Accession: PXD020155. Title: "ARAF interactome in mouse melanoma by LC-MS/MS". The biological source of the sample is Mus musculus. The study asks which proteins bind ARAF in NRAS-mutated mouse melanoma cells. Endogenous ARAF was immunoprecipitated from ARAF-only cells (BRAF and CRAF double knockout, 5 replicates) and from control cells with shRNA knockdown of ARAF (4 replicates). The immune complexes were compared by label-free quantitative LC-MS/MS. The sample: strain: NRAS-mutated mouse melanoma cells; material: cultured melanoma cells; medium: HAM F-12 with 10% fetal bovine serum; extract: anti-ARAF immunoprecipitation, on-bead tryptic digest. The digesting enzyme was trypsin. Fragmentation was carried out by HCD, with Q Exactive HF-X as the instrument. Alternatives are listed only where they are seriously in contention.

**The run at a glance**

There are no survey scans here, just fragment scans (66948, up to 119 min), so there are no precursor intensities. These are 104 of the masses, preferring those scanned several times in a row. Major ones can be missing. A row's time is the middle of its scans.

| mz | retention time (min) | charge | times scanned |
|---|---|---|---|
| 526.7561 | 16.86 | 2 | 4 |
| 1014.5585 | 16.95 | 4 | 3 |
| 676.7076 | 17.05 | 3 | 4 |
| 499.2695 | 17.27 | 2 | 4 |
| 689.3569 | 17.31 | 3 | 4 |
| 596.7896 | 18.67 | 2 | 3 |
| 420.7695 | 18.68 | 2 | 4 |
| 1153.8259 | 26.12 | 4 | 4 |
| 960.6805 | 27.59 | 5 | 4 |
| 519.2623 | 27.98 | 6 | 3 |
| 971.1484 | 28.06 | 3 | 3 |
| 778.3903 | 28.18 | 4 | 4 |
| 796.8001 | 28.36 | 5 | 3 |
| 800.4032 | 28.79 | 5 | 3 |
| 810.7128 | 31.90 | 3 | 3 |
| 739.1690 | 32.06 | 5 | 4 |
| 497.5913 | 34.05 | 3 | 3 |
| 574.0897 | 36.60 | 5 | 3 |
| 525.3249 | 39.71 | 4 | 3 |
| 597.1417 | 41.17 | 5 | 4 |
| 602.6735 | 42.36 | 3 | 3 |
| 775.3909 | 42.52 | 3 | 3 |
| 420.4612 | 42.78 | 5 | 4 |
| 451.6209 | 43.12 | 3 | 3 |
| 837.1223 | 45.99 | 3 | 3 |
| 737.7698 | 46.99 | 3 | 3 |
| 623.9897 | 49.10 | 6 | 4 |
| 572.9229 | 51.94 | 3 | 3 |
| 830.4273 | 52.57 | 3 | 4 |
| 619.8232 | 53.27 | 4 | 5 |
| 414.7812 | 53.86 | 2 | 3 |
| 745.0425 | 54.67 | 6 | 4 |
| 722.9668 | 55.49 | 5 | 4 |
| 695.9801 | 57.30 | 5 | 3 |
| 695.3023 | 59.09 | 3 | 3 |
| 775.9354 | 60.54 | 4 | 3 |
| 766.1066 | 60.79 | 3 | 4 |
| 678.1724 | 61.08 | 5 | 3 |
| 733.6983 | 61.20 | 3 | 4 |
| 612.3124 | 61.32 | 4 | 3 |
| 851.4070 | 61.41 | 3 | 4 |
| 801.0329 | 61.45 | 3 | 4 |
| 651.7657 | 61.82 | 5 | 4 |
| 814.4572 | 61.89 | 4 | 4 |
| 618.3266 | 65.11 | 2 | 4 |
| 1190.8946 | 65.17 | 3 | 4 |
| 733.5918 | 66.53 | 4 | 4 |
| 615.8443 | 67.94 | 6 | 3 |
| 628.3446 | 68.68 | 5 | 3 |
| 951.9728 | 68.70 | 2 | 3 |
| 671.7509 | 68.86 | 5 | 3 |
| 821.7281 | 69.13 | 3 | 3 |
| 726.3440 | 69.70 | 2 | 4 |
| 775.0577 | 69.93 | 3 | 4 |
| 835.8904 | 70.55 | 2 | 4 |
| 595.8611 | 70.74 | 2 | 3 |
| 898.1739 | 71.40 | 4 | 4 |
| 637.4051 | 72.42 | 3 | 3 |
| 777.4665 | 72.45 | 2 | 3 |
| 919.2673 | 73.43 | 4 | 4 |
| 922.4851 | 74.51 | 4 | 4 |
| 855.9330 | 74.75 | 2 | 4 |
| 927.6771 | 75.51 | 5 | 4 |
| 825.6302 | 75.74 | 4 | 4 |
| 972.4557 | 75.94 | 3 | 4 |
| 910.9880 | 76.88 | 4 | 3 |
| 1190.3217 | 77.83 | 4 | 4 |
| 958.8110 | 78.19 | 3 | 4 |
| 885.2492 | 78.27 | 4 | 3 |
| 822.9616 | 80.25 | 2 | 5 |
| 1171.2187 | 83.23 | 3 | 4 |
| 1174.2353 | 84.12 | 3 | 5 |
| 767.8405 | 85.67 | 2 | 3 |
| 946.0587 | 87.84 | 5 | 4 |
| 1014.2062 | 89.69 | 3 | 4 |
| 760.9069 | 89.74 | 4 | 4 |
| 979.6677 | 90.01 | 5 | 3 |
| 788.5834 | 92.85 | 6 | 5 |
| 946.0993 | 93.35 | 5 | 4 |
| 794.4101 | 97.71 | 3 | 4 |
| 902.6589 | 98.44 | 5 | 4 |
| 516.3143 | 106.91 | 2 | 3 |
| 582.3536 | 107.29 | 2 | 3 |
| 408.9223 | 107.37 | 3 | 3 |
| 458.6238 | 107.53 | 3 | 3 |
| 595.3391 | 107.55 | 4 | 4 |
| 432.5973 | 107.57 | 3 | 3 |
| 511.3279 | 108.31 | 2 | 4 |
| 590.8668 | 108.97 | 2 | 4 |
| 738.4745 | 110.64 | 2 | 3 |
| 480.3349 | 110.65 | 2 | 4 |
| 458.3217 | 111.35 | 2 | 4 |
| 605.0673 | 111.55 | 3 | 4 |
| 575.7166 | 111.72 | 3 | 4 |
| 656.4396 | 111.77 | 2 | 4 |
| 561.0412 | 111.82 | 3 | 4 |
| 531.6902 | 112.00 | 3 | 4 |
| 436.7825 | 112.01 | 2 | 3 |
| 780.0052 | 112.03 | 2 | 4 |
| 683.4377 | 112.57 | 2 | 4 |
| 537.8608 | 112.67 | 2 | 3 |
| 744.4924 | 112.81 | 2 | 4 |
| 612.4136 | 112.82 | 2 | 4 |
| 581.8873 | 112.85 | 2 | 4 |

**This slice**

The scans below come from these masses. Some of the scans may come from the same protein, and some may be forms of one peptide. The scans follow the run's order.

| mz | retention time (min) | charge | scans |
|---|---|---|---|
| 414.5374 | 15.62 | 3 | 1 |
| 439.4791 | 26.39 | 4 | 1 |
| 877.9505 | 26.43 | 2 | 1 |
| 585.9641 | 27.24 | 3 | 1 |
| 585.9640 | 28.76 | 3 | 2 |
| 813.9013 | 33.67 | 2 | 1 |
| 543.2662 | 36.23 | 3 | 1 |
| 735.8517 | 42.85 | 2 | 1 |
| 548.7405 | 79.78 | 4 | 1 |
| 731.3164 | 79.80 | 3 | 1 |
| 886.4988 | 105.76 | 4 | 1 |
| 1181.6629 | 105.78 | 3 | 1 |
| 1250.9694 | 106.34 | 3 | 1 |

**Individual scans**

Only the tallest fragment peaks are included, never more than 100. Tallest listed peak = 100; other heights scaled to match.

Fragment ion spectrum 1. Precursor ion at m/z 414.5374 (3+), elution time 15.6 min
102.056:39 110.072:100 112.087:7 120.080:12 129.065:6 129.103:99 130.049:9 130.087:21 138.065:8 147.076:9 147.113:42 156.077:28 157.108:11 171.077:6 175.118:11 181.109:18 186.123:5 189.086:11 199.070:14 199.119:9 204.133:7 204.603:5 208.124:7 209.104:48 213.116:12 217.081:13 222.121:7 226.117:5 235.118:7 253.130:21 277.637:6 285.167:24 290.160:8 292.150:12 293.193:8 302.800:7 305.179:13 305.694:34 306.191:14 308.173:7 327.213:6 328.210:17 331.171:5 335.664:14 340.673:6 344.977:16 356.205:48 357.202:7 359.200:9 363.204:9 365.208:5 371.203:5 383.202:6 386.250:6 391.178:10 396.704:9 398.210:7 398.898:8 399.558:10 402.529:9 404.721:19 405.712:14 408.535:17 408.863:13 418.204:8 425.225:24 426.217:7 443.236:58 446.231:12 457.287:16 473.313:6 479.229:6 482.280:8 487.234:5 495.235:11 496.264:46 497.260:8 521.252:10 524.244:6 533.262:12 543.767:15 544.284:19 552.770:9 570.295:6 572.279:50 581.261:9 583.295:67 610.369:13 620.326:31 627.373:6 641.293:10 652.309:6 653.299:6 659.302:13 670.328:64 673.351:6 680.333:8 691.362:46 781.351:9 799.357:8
Peptide: RQASESSSRPH
Estimated confidence: firm
Also possible: none
Peak annotations: Imm-E = 102.06, Imm-H = 110.07, Imm-R-NH3 = 112.09, y1-H2O = 138.07, y1 = 156.08, int(SE-CO) = 189.09, int(SE-H2O) = 199.07, b4-H2O++ = 213.12, int(SE) = 217.08, b4++ = 222.12, y2-H2O = 235.12, y2 = 253.13, b5-H2O++ = 277.64, b2 = 285.17, y5++ = 292.15, a3 = 328.21, int(SSR) = 331.17, y6++ = 335.66, b3 = 356.21, y7-H2O++ = 391.18, parent-H2O+++ = 408.54, parent-NH3+++ = 408.86, int(SSSR) = 418.20, b4-H2O = 425.23, b4 = 443.24, y9++ = 479.23, b9++ = 495.24, y4 = 496.26, b10++ = 543.77, a5 = 544.28, b5 = 572.28, y5 = 583.30, b6-H2O = 641.29, y6-H2O = 652.31, y6-NH3 = 653.30, b6 = 659.30, y6 = 670.33, y7-H2O = 781.35

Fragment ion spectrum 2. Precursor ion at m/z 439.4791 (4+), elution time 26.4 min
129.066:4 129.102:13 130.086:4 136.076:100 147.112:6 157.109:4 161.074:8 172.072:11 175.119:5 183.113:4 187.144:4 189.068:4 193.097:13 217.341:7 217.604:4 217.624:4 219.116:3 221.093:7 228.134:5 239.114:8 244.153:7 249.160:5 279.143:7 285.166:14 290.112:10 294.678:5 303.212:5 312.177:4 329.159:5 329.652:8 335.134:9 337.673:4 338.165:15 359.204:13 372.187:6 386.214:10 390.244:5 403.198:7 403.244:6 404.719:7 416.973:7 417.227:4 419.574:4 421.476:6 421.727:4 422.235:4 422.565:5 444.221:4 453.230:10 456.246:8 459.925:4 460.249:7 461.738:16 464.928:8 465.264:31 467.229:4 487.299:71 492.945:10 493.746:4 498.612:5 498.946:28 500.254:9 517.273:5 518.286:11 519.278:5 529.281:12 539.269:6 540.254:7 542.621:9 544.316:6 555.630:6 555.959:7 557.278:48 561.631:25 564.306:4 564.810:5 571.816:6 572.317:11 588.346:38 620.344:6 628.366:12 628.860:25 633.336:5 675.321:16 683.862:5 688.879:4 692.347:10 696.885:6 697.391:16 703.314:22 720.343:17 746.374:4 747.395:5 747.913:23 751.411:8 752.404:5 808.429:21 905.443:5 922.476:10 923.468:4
Peptide: RQTNGYLNGYTPSRK
Estimated confidence: firm
Also possible: none
Peak annotations: y1-H2O = 129.10, y1-NH3 = 130.09, Imm-Y = 136.08, y1 = 147.11, int(NG) = 172.07, int(GY-CO) = 193.10, int(GY) = 221.09, int(LN) = 228.13, y4++ = 244.15, b5++ = 279.14, b2 = 285.17, y5++ = 294.68, y2 = 303.21, int(NGY) = 335.13, b3 = 386.21, y3 = 390.24, y7++ = 404.72, y8-NH3++ = 453.23, y8++ = 461.74, y4 = 487.30, b9-H2O++ = 493.75, b4 = 500.25, y9++ = 518.29, a5 = 529.28, b5-H2O = 539.27, b5-NH3 = 540.25, b5 = 557.28, y5 = 588.35, a6 = 692.35, b6-NH3 = 703.31, b6 = 720.34, y6 = 751.41, y7 = 808.43, y8-NH3 = 905.44, y8 = 922.48

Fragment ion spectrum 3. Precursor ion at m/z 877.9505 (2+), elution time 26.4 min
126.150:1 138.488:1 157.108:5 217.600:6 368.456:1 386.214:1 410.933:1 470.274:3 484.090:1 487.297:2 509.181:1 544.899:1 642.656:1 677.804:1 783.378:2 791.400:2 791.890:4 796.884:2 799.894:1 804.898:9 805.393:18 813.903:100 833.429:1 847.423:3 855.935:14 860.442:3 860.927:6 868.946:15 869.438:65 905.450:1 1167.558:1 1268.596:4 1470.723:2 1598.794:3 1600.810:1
Peptide: RQTNGYLNGYTPSRK
Estimated confidence: firm
Also possible: none
Peak annotations: b3 = 386.21, y4-NH3 = 470.27, y4 = 487.30, y7-NH3 = 791.40, y14++ = 799.89, b14++ = 804.90, b14++ isotope = 805.39, b7 = 833.43, parent-H2O++ = 868.95, parent-NH3++ = 869.44, y8-NH3 = 905.45, b10 = 1167.56, b11 = 1268.60, y13 = 1470.72, y14 = 1598.79

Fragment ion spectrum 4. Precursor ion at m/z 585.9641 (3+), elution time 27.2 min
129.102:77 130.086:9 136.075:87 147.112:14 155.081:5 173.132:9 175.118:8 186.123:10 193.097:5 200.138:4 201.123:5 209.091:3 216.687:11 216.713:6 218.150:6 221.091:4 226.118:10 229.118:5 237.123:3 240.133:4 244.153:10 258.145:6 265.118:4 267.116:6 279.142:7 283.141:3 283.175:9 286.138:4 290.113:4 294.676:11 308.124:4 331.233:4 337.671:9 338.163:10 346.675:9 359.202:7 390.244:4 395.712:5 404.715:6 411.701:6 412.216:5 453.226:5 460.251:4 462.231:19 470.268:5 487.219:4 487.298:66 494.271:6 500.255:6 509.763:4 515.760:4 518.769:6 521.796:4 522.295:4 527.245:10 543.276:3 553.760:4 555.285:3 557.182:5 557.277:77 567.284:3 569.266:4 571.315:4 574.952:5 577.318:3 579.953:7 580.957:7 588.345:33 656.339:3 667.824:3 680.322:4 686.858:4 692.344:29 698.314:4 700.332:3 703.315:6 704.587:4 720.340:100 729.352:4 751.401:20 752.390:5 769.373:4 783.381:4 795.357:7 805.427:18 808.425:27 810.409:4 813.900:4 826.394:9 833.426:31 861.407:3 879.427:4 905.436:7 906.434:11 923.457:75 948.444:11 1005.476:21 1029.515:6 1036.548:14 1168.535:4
Compared with scan 2, the neutral mass is about 0.98 Da heavier. Shared peaks include that scan's y3, y4, y4++, y5, y5++, y6, y7 and y7++. Shifted by that mass, divided by the ion's charge: that scan's y8 to 923.46, y8++ to 462.23, y9++ to 518.77.
Peptide: RQTNGYLN(deam)GYTPSRK
Estimated confidence: firm
Also possible: none
Peak annotations: y1-H2O = 129.10, y1-NH3 = 130.09, Imm-Y = 136.08, y1 = 147.11, int(GY-CO) = 193.10, int(LN(deam)-CO) = 201.12, int(GY) = 221.09, int(LN(deam)) = 229.12, int(YT-CO) = 237.12, y4++ = 244.15, int(YT) = 265.12, b5++ = 279.14, int(LN(deam)G) = 286.14, y5++ = 294.68, y3 = 390.24, y7-H2O++ = 395.71, y7++ = 404.72, y8-H2O++ = 453.23, y8++ = 462.23, y4-NH3 = 470.27, y4 = 487.30, b4 = 500.26, y9-H2O++ = 509.76, y9++ = 518.77, b5 = 557.28, y5-NH3 = 571.32, parent-H2O+++ = 579.95, y5 = 588.35, a6 = 692.34, b6-NH3 = 703.32, b6 = 720.34, y6 = 751.40, a7 = 805.43, y7 = 808.43, b7 = 833.43, y8-H2O = 905.44, y8-NH3 = 906.43, y8 = 923.46, b8 = 948.44, b9 = 1005.48, y9 = 1036.55, b10 = 1168.54

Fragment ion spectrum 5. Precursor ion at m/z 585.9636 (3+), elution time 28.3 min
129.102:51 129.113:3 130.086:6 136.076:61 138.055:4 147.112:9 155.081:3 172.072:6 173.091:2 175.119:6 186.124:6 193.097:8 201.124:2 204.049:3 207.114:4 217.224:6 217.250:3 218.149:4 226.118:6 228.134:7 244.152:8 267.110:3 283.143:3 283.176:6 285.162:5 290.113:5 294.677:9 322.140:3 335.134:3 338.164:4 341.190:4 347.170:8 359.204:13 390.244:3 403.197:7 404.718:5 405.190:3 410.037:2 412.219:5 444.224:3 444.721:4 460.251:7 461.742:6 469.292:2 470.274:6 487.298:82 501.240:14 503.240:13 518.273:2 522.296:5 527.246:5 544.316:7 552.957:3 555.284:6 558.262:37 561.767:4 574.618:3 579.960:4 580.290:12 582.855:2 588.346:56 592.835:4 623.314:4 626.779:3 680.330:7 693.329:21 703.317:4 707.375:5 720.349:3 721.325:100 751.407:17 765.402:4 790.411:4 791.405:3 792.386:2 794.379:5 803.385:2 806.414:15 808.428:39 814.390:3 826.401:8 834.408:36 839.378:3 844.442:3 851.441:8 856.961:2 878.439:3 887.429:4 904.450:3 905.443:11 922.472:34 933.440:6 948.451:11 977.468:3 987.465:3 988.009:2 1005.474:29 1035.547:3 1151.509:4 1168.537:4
The same precursor as scan 4. A modification may sit on another residue here, which would move the fragments between the two sites. The peaks in common include that scan's y3, y4, y4++, y5, y5++, y6, y7 and y7++.
Peptide: RQTN(deam)GYLNGYTPSRK
Estimated confidence: good
Also possible: none
Peak annotations: y1-H2O = 129.10, a1 = 129.11, y1-NH3 = 130.09, Imm-Y = 136.08, y1 = 147.11, int(NG) = 172.07, int(LN) = 228.13, y4++ = 244.15, y5++ = 294.68, int(GYT) = 322.14, int(NGY) = 335.13, int(PSR) = 341.19, y3 = 390.24, y7++ = 404.72, y8++ = 461.74, y4-H2O = 469.29, y4-NH3 = 470.27, y4 = 487.30, b4 = 501.24, b9++ = 503.24, b5 = 558.26, parent-H2O+++ = 579.96, parent-NH3+++ = 580.29, y5 = 588.35, b11-NH3++ = 626.78, a6 = 693.33, b6-H2O = 703.32, b6 = 721.33, y6 = 751.41, y7-H2O = 790.41, y7-NH3 = 791.41, a7 = 806.41, y7 = 808.43, b7 = 834.41, parent++ = 878.44, y8-NH3 = 905.44, y8 = 922.47, b8 = 948.45, b9-H2O = 987.47, b9 = 1005.47, y9 = 1035.55, b10-NH3 = 1151.51, b10 = 1168.54

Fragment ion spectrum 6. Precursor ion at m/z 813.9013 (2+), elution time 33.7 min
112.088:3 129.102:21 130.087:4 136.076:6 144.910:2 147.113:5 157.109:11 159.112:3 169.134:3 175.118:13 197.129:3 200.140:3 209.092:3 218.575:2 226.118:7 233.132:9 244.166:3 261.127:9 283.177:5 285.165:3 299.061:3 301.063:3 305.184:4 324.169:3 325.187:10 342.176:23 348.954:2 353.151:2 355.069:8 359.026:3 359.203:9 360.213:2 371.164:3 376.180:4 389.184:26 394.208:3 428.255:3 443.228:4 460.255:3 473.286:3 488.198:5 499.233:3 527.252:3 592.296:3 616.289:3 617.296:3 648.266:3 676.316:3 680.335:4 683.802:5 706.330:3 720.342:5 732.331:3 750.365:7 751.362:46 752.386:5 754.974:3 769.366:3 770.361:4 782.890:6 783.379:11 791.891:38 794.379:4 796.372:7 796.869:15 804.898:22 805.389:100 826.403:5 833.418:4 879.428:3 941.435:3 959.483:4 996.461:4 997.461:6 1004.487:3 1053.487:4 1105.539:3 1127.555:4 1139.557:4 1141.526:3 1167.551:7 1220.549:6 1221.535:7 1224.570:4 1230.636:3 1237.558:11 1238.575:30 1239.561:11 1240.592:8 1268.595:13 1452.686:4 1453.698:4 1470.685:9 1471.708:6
Compared with scan 3, this peptide measures about 128.10 Da lighter. The peaks in common include that scan's b7, b10 and b11. Shifted by that mass: scan 3's y4 to 359.20 (y3 here), y14 to 1470.69 (y13 here).
Peptide: RQTNGYLNGYTPSR
Estimated confidence: firm
Also possible: none
Peak annotations: Imm-R-NH3 = 112.09, Imm-Y = 136.08, y1-H2O = 157.11, y1 = 175.12, b2 = 285.17, y3-NH3 = 342.18, y3 = 359.20, y7-NH3++ = 389.18, y4-NH3 = 443.23, y4 = 460.26, y9-NH3++ = 527.25, y6 = 680.34, b6 = 720.34, y7 = 794.38, parent-H2O++ = 804.90, parent-NH3++ = 805.39, b7 = 833.42, b9 = 1004.49, y9-NH3 = 1053.49, y10 = 1127.56, a10 = 1139.56, b10 = 1167.55, y11-NH3 = 1224.57, b11 = 1268.60, b13 = 1452.69, b13 isotope = 1453.70, y13 = 1470.69

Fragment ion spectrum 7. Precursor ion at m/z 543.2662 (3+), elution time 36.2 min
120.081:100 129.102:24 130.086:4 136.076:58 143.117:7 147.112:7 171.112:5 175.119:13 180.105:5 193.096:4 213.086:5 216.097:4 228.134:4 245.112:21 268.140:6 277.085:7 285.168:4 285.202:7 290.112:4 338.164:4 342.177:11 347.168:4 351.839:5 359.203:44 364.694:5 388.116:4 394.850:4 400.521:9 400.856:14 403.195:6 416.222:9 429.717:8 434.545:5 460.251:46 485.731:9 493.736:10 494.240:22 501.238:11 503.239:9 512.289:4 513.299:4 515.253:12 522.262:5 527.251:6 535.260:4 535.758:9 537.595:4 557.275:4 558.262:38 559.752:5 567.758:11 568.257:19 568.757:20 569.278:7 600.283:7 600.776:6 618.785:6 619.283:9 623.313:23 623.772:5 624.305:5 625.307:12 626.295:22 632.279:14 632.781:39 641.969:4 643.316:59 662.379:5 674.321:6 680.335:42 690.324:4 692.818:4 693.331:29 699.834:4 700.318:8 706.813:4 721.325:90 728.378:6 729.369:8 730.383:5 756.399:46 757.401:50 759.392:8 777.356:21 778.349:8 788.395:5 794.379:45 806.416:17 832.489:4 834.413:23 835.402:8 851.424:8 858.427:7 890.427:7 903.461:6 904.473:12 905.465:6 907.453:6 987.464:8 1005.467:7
Against scan 6, the neutral mass is about 0.99 Da heavier. Shared peaks include that scan's b2, y1, y3, y4, y6 and y7. Shifted by that mass: that scan's b6 to 721.33, b7 to 834.41, b9 to 1005.47.
Peptide: RQTN(deam)GYLNGYTPSR
Estimated confidence: good
Also possible: none
Peak annotations: Imm-Y = 136.08, y1 = 175.12, y3++ = 180.11, int(LN) = 228.13, b2-NH3 = 268.14, b2 = 285.17, y3-NH3 = 342.18, y3 = 359.20, y4 = 460.25, b9-H2O++ = 494.24, b4 = 501.24, b9++ = 503.24, y9-NH3++ = 527.25, y9++ = 535.76, parent-NH3+++ = 537.60, b5 = 558.26, y5 = 623.31, b11-H2O++ = 626.30, y6 = 680.34, a6 = 693.33, b6 = 721.33, y7-NH3 = 777.36, y7 = 794.38, a7 = 806.42, b7 = 834.41, y8-NH3 = 890.43, y8 = 907.45, b9-H2O = 987.46, b9 = 1005.47

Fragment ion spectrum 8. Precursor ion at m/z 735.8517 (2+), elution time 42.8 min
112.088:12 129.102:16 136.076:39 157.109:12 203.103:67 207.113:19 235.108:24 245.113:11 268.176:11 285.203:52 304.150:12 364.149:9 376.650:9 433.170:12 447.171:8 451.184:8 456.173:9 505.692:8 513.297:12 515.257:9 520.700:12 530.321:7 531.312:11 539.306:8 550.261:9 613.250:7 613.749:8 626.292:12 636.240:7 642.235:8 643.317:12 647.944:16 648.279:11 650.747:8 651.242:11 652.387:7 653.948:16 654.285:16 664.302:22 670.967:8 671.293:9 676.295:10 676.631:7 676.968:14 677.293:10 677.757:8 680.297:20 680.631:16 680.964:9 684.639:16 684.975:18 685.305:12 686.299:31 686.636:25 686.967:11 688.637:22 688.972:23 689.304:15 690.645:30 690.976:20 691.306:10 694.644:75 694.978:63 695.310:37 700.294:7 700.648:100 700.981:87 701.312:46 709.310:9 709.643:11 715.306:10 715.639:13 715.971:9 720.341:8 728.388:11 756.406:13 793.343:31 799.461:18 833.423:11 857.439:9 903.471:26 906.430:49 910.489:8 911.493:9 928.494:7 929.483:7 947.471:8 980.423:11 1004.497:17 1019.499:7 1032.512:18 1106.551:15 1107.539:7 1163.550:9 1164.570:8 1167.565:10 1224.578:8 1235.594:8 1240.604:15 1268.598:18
Peptide: YAESILENGSSSGR selected as M+1
Estimated confidence: good
Also possible: none
Peak annotations: Imm-R-NH3 = 112.09, Imm-Y = 136.08, y1-H2O = 157.11, a2 = 207.11, b2 = 235.11, b3 = 364.15, b4-H2O = 433.17, b4 = 451.18, y6 = 550.26, y7 = 664.30, y8 = 793.34, y9 = 906.43, y10 = 1019.50, y11 = 1106.55, y12 = 1235.59

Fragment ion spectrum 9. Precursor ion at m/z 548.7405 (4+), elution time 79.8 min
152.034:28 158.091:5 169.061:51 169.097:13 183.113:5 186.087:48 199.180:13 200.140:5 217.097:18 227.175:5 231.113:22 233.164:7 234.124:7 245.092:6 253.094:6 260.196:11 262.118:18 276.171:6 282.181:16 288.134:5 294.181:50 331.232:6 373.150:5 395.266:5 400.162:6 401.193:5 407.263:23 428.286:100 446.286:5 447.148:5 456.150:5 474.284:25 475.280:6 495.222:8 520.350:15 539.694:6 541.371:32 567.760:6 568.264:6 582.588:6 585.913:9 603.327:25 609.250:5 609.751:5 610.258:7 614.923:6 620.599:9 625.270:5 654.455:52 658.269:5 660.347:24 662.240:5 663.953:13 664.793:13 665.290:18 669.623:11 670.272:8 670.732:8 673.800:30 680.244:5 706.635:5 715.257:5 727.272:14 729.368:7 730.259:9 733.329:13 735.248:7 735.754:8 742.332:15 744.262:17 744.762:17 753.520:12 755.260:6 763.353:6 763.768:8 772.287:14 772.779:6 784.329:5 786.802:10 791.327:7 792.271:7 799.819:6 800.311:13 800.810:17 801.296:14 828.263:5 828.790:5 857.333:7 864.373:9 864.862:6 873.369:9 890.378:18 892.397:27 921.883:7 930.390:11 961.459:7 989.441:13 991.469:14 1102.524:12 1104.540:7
Peptide: GQFNFDHPDAFDNELIFK, carrying a calcium ion in place of two protons (+37.947 Da) at an undetermined site
Estimated confidence: good
Also possible: none
Peak annotations: a2 = 158.09, b2-NH3 = 169.06, b2 = 186.09, y2-H2O = 276.17, y2 = 294.18, int(FDH) = 400.16, y6++ = 401.19, y3 = 407.26, y12+++ = 495.22, y4 = 520.35, y9++ = 567.76, y9++ isotope = 568.26, y14+++ = 582.59, y15+++ = 620.60, y10++ = 625.27, y11-H2O++ = 664.79, y11-NH3++ = 665.29, y16+++ = 669.62, y11++ = 673.80, y12-H2O++ = 733.33, y12++ = 742.33, y13-NH3++ = 791.33, y14-H2O++ = 864.37, y14-NH3++ = 864.86, y14++ = 873.37, y15-NH3++ = 921.88, y15++ = 930.39

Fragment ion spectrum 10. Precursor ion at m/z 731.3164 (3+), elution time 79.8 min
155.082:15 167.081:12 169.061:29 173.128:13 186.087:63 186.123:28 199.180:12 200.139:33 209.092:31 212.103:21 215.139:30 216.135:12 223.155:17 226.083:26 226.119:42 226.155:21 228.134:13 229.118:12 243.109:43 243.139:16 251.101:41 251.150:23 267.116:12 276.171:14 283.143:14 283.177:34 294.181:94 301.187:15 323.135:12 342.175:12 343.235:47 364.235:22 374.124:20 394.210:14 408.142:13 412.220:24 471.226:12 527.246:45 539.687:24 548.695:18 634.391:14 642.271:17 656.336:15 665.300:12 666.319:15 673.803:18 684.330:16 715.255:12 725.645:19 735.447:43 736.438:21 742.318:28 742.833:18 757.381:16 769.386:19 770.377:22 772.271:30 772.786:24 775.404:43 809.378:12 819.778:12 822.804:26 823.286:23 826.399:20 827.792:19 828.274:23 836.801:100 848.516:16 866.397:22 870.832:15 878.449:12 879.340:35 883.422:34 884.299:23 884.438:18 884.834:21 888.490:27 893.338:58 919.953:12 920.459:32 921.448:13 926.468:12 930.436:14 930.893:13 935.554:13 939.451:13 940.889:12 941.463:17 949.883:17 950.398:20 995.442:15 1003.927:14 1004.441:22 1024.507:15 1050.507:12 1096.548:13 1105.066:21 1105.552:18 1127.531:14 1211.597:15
Peptide: GQFNFDHPDAFDNELIFK, carrying a calcium ion in place of two protons (+37.947 Da) at an undetermined site
Estimated confidence: good
Also possible: none
Peak annotations: b2-NH3 = 169.06, b2 = 186.09, y2-H2O = 276.17, y2 = 294.18, b9-H2O++ = 539.69, b9++ = 548.70, b12++ = 715.26, parent-NH3+++ = 725.65, b13++ = 772.27, b14-H2O++ = 827.79, b14-NH3++ = 828.27, b14++ = 836.80, y7 = 878.45, b7 = 884.30, b15-NH3++ = 884.83, b15++ = 893.34, b16-H2O++ = 940.89, b16++ = 949.88, y16++ = 1003.93, y9 = 1096.55, y10 = 1211.60

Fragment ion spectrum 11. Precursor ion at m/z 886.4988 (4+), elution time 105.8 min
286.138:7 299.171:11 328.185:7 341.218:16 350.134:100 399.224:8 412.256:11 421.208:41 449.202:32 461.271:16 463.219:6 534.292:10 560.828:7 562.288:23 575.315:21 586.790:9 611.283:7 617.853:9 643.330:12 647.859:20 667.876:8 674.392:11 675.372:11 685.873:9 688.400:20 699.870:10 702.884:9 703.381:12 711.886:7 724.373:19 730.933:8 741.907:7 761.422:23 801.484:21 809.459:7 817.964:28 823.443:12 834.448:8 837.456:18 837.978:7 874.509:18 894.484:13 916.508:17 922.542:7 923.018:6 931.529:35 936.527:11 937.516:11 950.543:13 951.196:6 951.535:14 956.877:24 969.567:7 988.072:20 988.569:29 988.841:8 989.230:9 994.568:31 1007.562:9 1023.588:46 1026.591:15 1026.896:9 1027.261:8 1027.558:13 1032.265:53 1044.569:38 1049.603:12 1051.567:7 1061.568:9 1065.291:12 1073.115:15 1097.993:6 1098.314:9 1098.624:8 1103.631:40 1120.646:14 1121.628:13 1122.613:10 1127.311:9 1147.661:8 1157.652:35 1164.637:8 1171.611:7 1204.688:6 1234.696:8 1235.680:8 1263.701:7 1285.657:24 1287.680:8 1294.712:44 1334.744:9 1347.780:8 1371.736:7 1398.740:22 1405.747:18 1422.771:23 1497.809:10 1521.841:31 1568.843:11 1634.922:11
Peptide: YADVIIPRGADNLVAINLIVQHIQDILNGGLSK
Estimated confidence: firm
Also possible: none
Peak annotations: int(ADV) = 286.14, int(AIN) = 299.17, int(DVI) = 328.19, int(INL) = 341.22, b3 = 350.13, int(ADVI) = 399.22, int(AINL) = 412.26, a4 = 421.21, b4 = 449.20, y5 = 461.27, a5 = 534.29, b5 = 562.29, y6 = 575.32, b12++ = 643.33, y12++ = 647.86, b6 = 675.37, y7 = 688.40, b13++ = 699.87, y13-H2O++ = 702.88, y13-NH3++ = 703.38, y13++ = 711.89, y14++ = 761.42, y8 = 801.48, y15-NH3++ = 809.46, y15++ = 817.96, y16++ = 874.51, y9 = 916.51, y17-NH3++ = 923.02, y17++ = 931.53, y27+++ = 956.88, y18++ = 988.07, y18++ isotope = 988.57, y28+++ = 994.57, y19++ = 1023.59, y29+++ = 1032.27, y10 = 1044.57, y30+++ = 1065.29, y20++ = 1073.12, y31+++ = 1103.63, y32+++ = 1127.31, y11 = 1157.65, b11 = 1171.61, y23-NH3++ = 1235.68, b12 = 1285.66, y12 = 1294.71, b13 = 1398.74, y13-NH3 = 1405.75, y13 = 1422.77, b14 = 1497.81, y14 = 1521.84, b15 = 1568.84, y15 = 1634.92

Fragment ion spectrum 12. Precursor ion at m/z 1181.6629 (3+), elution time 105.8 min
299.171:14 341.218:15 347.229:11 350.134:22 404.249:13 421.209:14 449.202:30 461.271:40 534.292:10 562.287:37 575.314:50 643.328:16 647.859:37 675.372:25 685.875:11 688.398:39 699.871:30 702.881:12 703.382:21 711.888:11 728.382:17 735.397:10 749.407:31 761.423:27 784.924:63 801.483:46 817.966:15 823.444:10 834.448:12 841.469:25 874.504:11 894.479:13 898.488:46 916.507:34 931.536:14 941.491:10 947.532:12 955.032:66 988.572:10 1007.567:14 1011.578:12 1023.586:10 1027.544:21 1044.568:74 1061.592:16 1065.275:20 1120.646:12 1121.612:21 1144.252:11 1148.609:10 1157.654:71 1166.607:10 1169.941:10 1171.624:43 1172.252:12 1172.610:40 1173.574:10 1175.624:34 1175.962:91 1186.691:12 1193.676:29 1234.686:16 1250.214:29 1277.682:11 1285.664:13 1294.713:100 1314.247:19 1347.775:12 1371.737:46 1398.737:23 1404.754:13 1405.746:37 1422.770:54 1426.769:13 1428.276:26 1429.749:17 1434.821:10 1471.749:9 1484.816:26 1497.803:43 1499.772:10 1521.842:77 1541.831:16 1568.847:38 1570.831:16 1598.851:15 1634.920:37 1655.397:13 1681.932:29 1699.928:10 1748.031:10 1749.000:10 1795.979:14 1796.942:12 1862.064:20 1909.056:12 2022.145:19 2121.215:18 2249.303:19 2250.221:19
The same neutral mass as scan 11, at another charge and at about the same time. The peaks in common include scan 11's y13++, y14, y14++, y15, y15++, y16++, y17++ and y19++.
Peptide: YADVIIPRGADNLVAINLIVQHIQDILNGGLSK
Estimated confidence: firm
Also possible: none
Peak annotations: int(AIN) = 299.17, int(INL) = 341.22, y3 = 347.23, b3 = 350.13, y4 = 404.25, a4 = 421.21, b4 = 449.20, y5 = 461.27, a5 = 534.29, b5 = 562.29, y6 = 575.31, b12++ = 643.33, y12++ = 647.86, b6 = 675.37, y7 = 688.40, b13++ = 699.87, y13-H2O++ = 702.88, y13-NH3++ = 703.38, y13++ = 711.89, b14++ = 749.41, y14++ = 761.42, b15++ = 784.92, y8 = 801.48, y15++ = 817.97, b16++ = 841.47, y16++ = 874.50, b17++ = 898.49, y9 = 916.51, y17++ = 931.54, b18++ = 955.03, b19++ = 1011.58, y19++ = 1023.59, y10-NH3 = 1027.54, y10 = 1044.57, y21-H2O++ = 1120.65, y11 = 1157.65, b11 = 1171.62, y22++ = 1186.69, b22++ = 1193.68, b23++ = 1250.21, y12-NH3 = 1277.68, b12 = 1285.66, y12 = 1294.71, b24++ = 1314.25, b25++ = 1371.74, b13 = 1398.74, y13-H2O = 1404.75, y13-NH3 = 1405.75, y13 = 1422.77, b26++ = 1428.28, y27++ = 1434.82, b27++ = 1484.82, b14 = 1497.80, y14 = 1521.84, b15 = 1568.85, y15 = 1634.92, b31++ = 1655.40, b16 = 1681.93, y16 = 1748.03, b17 = 1795.98, y17 = 1862.06, b18 = 1909.06, b19 = 2022.15, b20 = 2121.22

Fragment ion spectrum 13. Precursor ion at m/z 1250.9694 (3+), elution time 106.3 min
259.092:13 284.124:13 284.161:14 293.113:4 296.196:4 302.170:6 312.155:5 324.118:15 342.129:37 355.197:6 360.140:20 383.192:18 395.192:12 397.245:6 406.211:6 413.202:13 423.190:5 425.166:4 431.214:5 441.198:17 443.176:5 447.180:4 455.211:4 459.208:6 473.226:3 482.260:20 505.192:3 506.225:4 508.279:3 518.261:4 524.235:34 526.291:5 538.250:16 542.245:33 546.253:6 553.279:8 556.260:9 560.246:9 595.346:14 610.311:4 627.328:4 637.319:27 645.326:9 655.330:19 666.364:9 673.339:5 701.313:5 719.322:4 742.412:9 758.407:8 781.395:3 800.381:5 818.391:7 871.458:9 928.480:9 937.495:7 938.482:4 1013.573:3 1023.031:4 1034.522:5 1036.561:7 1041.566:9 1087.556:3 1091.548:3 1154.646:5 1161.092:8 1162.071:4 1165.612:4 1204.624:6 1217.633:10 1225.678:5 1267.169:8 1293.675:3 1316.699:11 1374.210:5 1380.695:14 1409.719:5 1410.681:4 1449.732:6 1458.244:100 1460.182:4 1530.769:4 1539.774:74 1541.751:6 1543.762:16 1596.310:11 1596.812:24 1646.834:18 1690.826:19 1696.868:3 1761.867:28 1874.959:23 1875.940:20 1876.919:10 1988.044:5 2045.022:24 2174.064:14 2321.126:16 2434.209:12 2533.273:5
Peptide: EETVTIYPADVVLFEGILAFYSQEVRDLFQMK
Estimated confidence: firm
Also possible: none
Peak annotations: b2 = 259.09, int(PAD) = 284.12, int(TVT-H2O) = 284.16, int(TVT) = 302.17, b3-H2O = 342.13, b3 = 360.14, int(PADV) = 383.19, y3 = 406.21, a4 = 431.21, b4-H2O = 441.20, b4 = 459.21, int(PADVV) = 482.26, b5-H2O = 542.25, y4 = 553.28, b5 = 560.25, int(PADVVL) = 595.35, b6-H2O = 655.33, y5 = 666.36, b6 = 673.34, y6 = 781.40, b7-H2O = 818.39, y7 = 937.50, y17++ = 1023.03, y8 = 1036.56, y18++ = 1087.56, y19++ = 1161.09, y9 = 1165.61, y20++ = 1217.63, y21++ = 1267.17, y10 = 1293.68, y22++ = 1316.70, y23++ = 1374.21, y11 = 1380.70, y24++ = 1409.72, y25-NH3++ = 1449.73, y25++ = 1458.24, y26-H2O++ = 1530.77, y26++ = 1539.77, y12 = 1543.76, y27++ = 1596.31, y27++ isotope = 1596.81, y28++ = 1646.83, y13 = 1690.83, y14 = 1761.87, y15 = 1874.96, y16 = 1988.04, y17 = 2045.02, y18 = 2174.06, y19 = 2321.13, y20 = 2434.21, y21 = 2533.27

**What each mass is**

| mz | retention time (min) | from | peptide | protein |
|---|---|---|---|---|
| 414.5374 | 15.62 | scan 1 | RQASESSSRPH | Uck2 |
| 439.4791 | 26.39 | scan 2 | RQTNGYLNGYTPSRK | Uck2 |
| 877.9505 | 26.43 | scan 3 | RQTNGYLNGYTPSRK | Uck2 |
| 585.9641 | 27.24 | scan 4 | RQTNGYLN(deam)GYTPSRK | Uck2 |
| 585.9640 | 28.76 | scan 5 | RQTN(deam)GYLNGYTPSRK | Uck2 |
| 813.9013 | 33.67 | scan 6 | RQTNGYLNGYTPSR | Uck2 |
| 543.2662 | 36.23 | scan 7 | RQTN(deam)GYLNGYTPSR | Uck2 |
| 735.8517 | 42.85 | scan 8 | YAESILENGSSSGR selected as M+1 | - |
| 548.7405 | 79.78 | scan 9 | GQFNFDHPDAFDNELIFK with a calcium ion in place of two protons (+37.947 Da); the site is not settled | Uck2 |
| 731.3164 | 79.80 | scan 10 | GQFNFDHPDAFDNELIFK and a calcium ion in place of two protons (+37.947 Da), position not fixed by the fragments | Uck2 |
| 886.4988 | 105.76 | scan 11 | YADVIIPRGADNLVAINLIVQHIQDILNGGLSK | Uck2 |
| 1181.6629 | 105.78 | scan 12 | YADVIIPRGADNLVAINLIVQHIQDILNGGLSK | Uck2 |
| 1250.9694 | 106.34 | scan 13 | EETVTIYPADVVLFEGILAFYSQEVRDLFQMK | Uck2 |

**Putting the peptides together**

- Scans 1, 2, 3, 4, 5, 6, 7, 9, 10, 11, 12 and 13: 6 peptides of Uridine-cytidine kinase 2 (Uck2, Q99PM9). These scans cover residues 79-96, 121-152 and 203-261 of its 261 residues.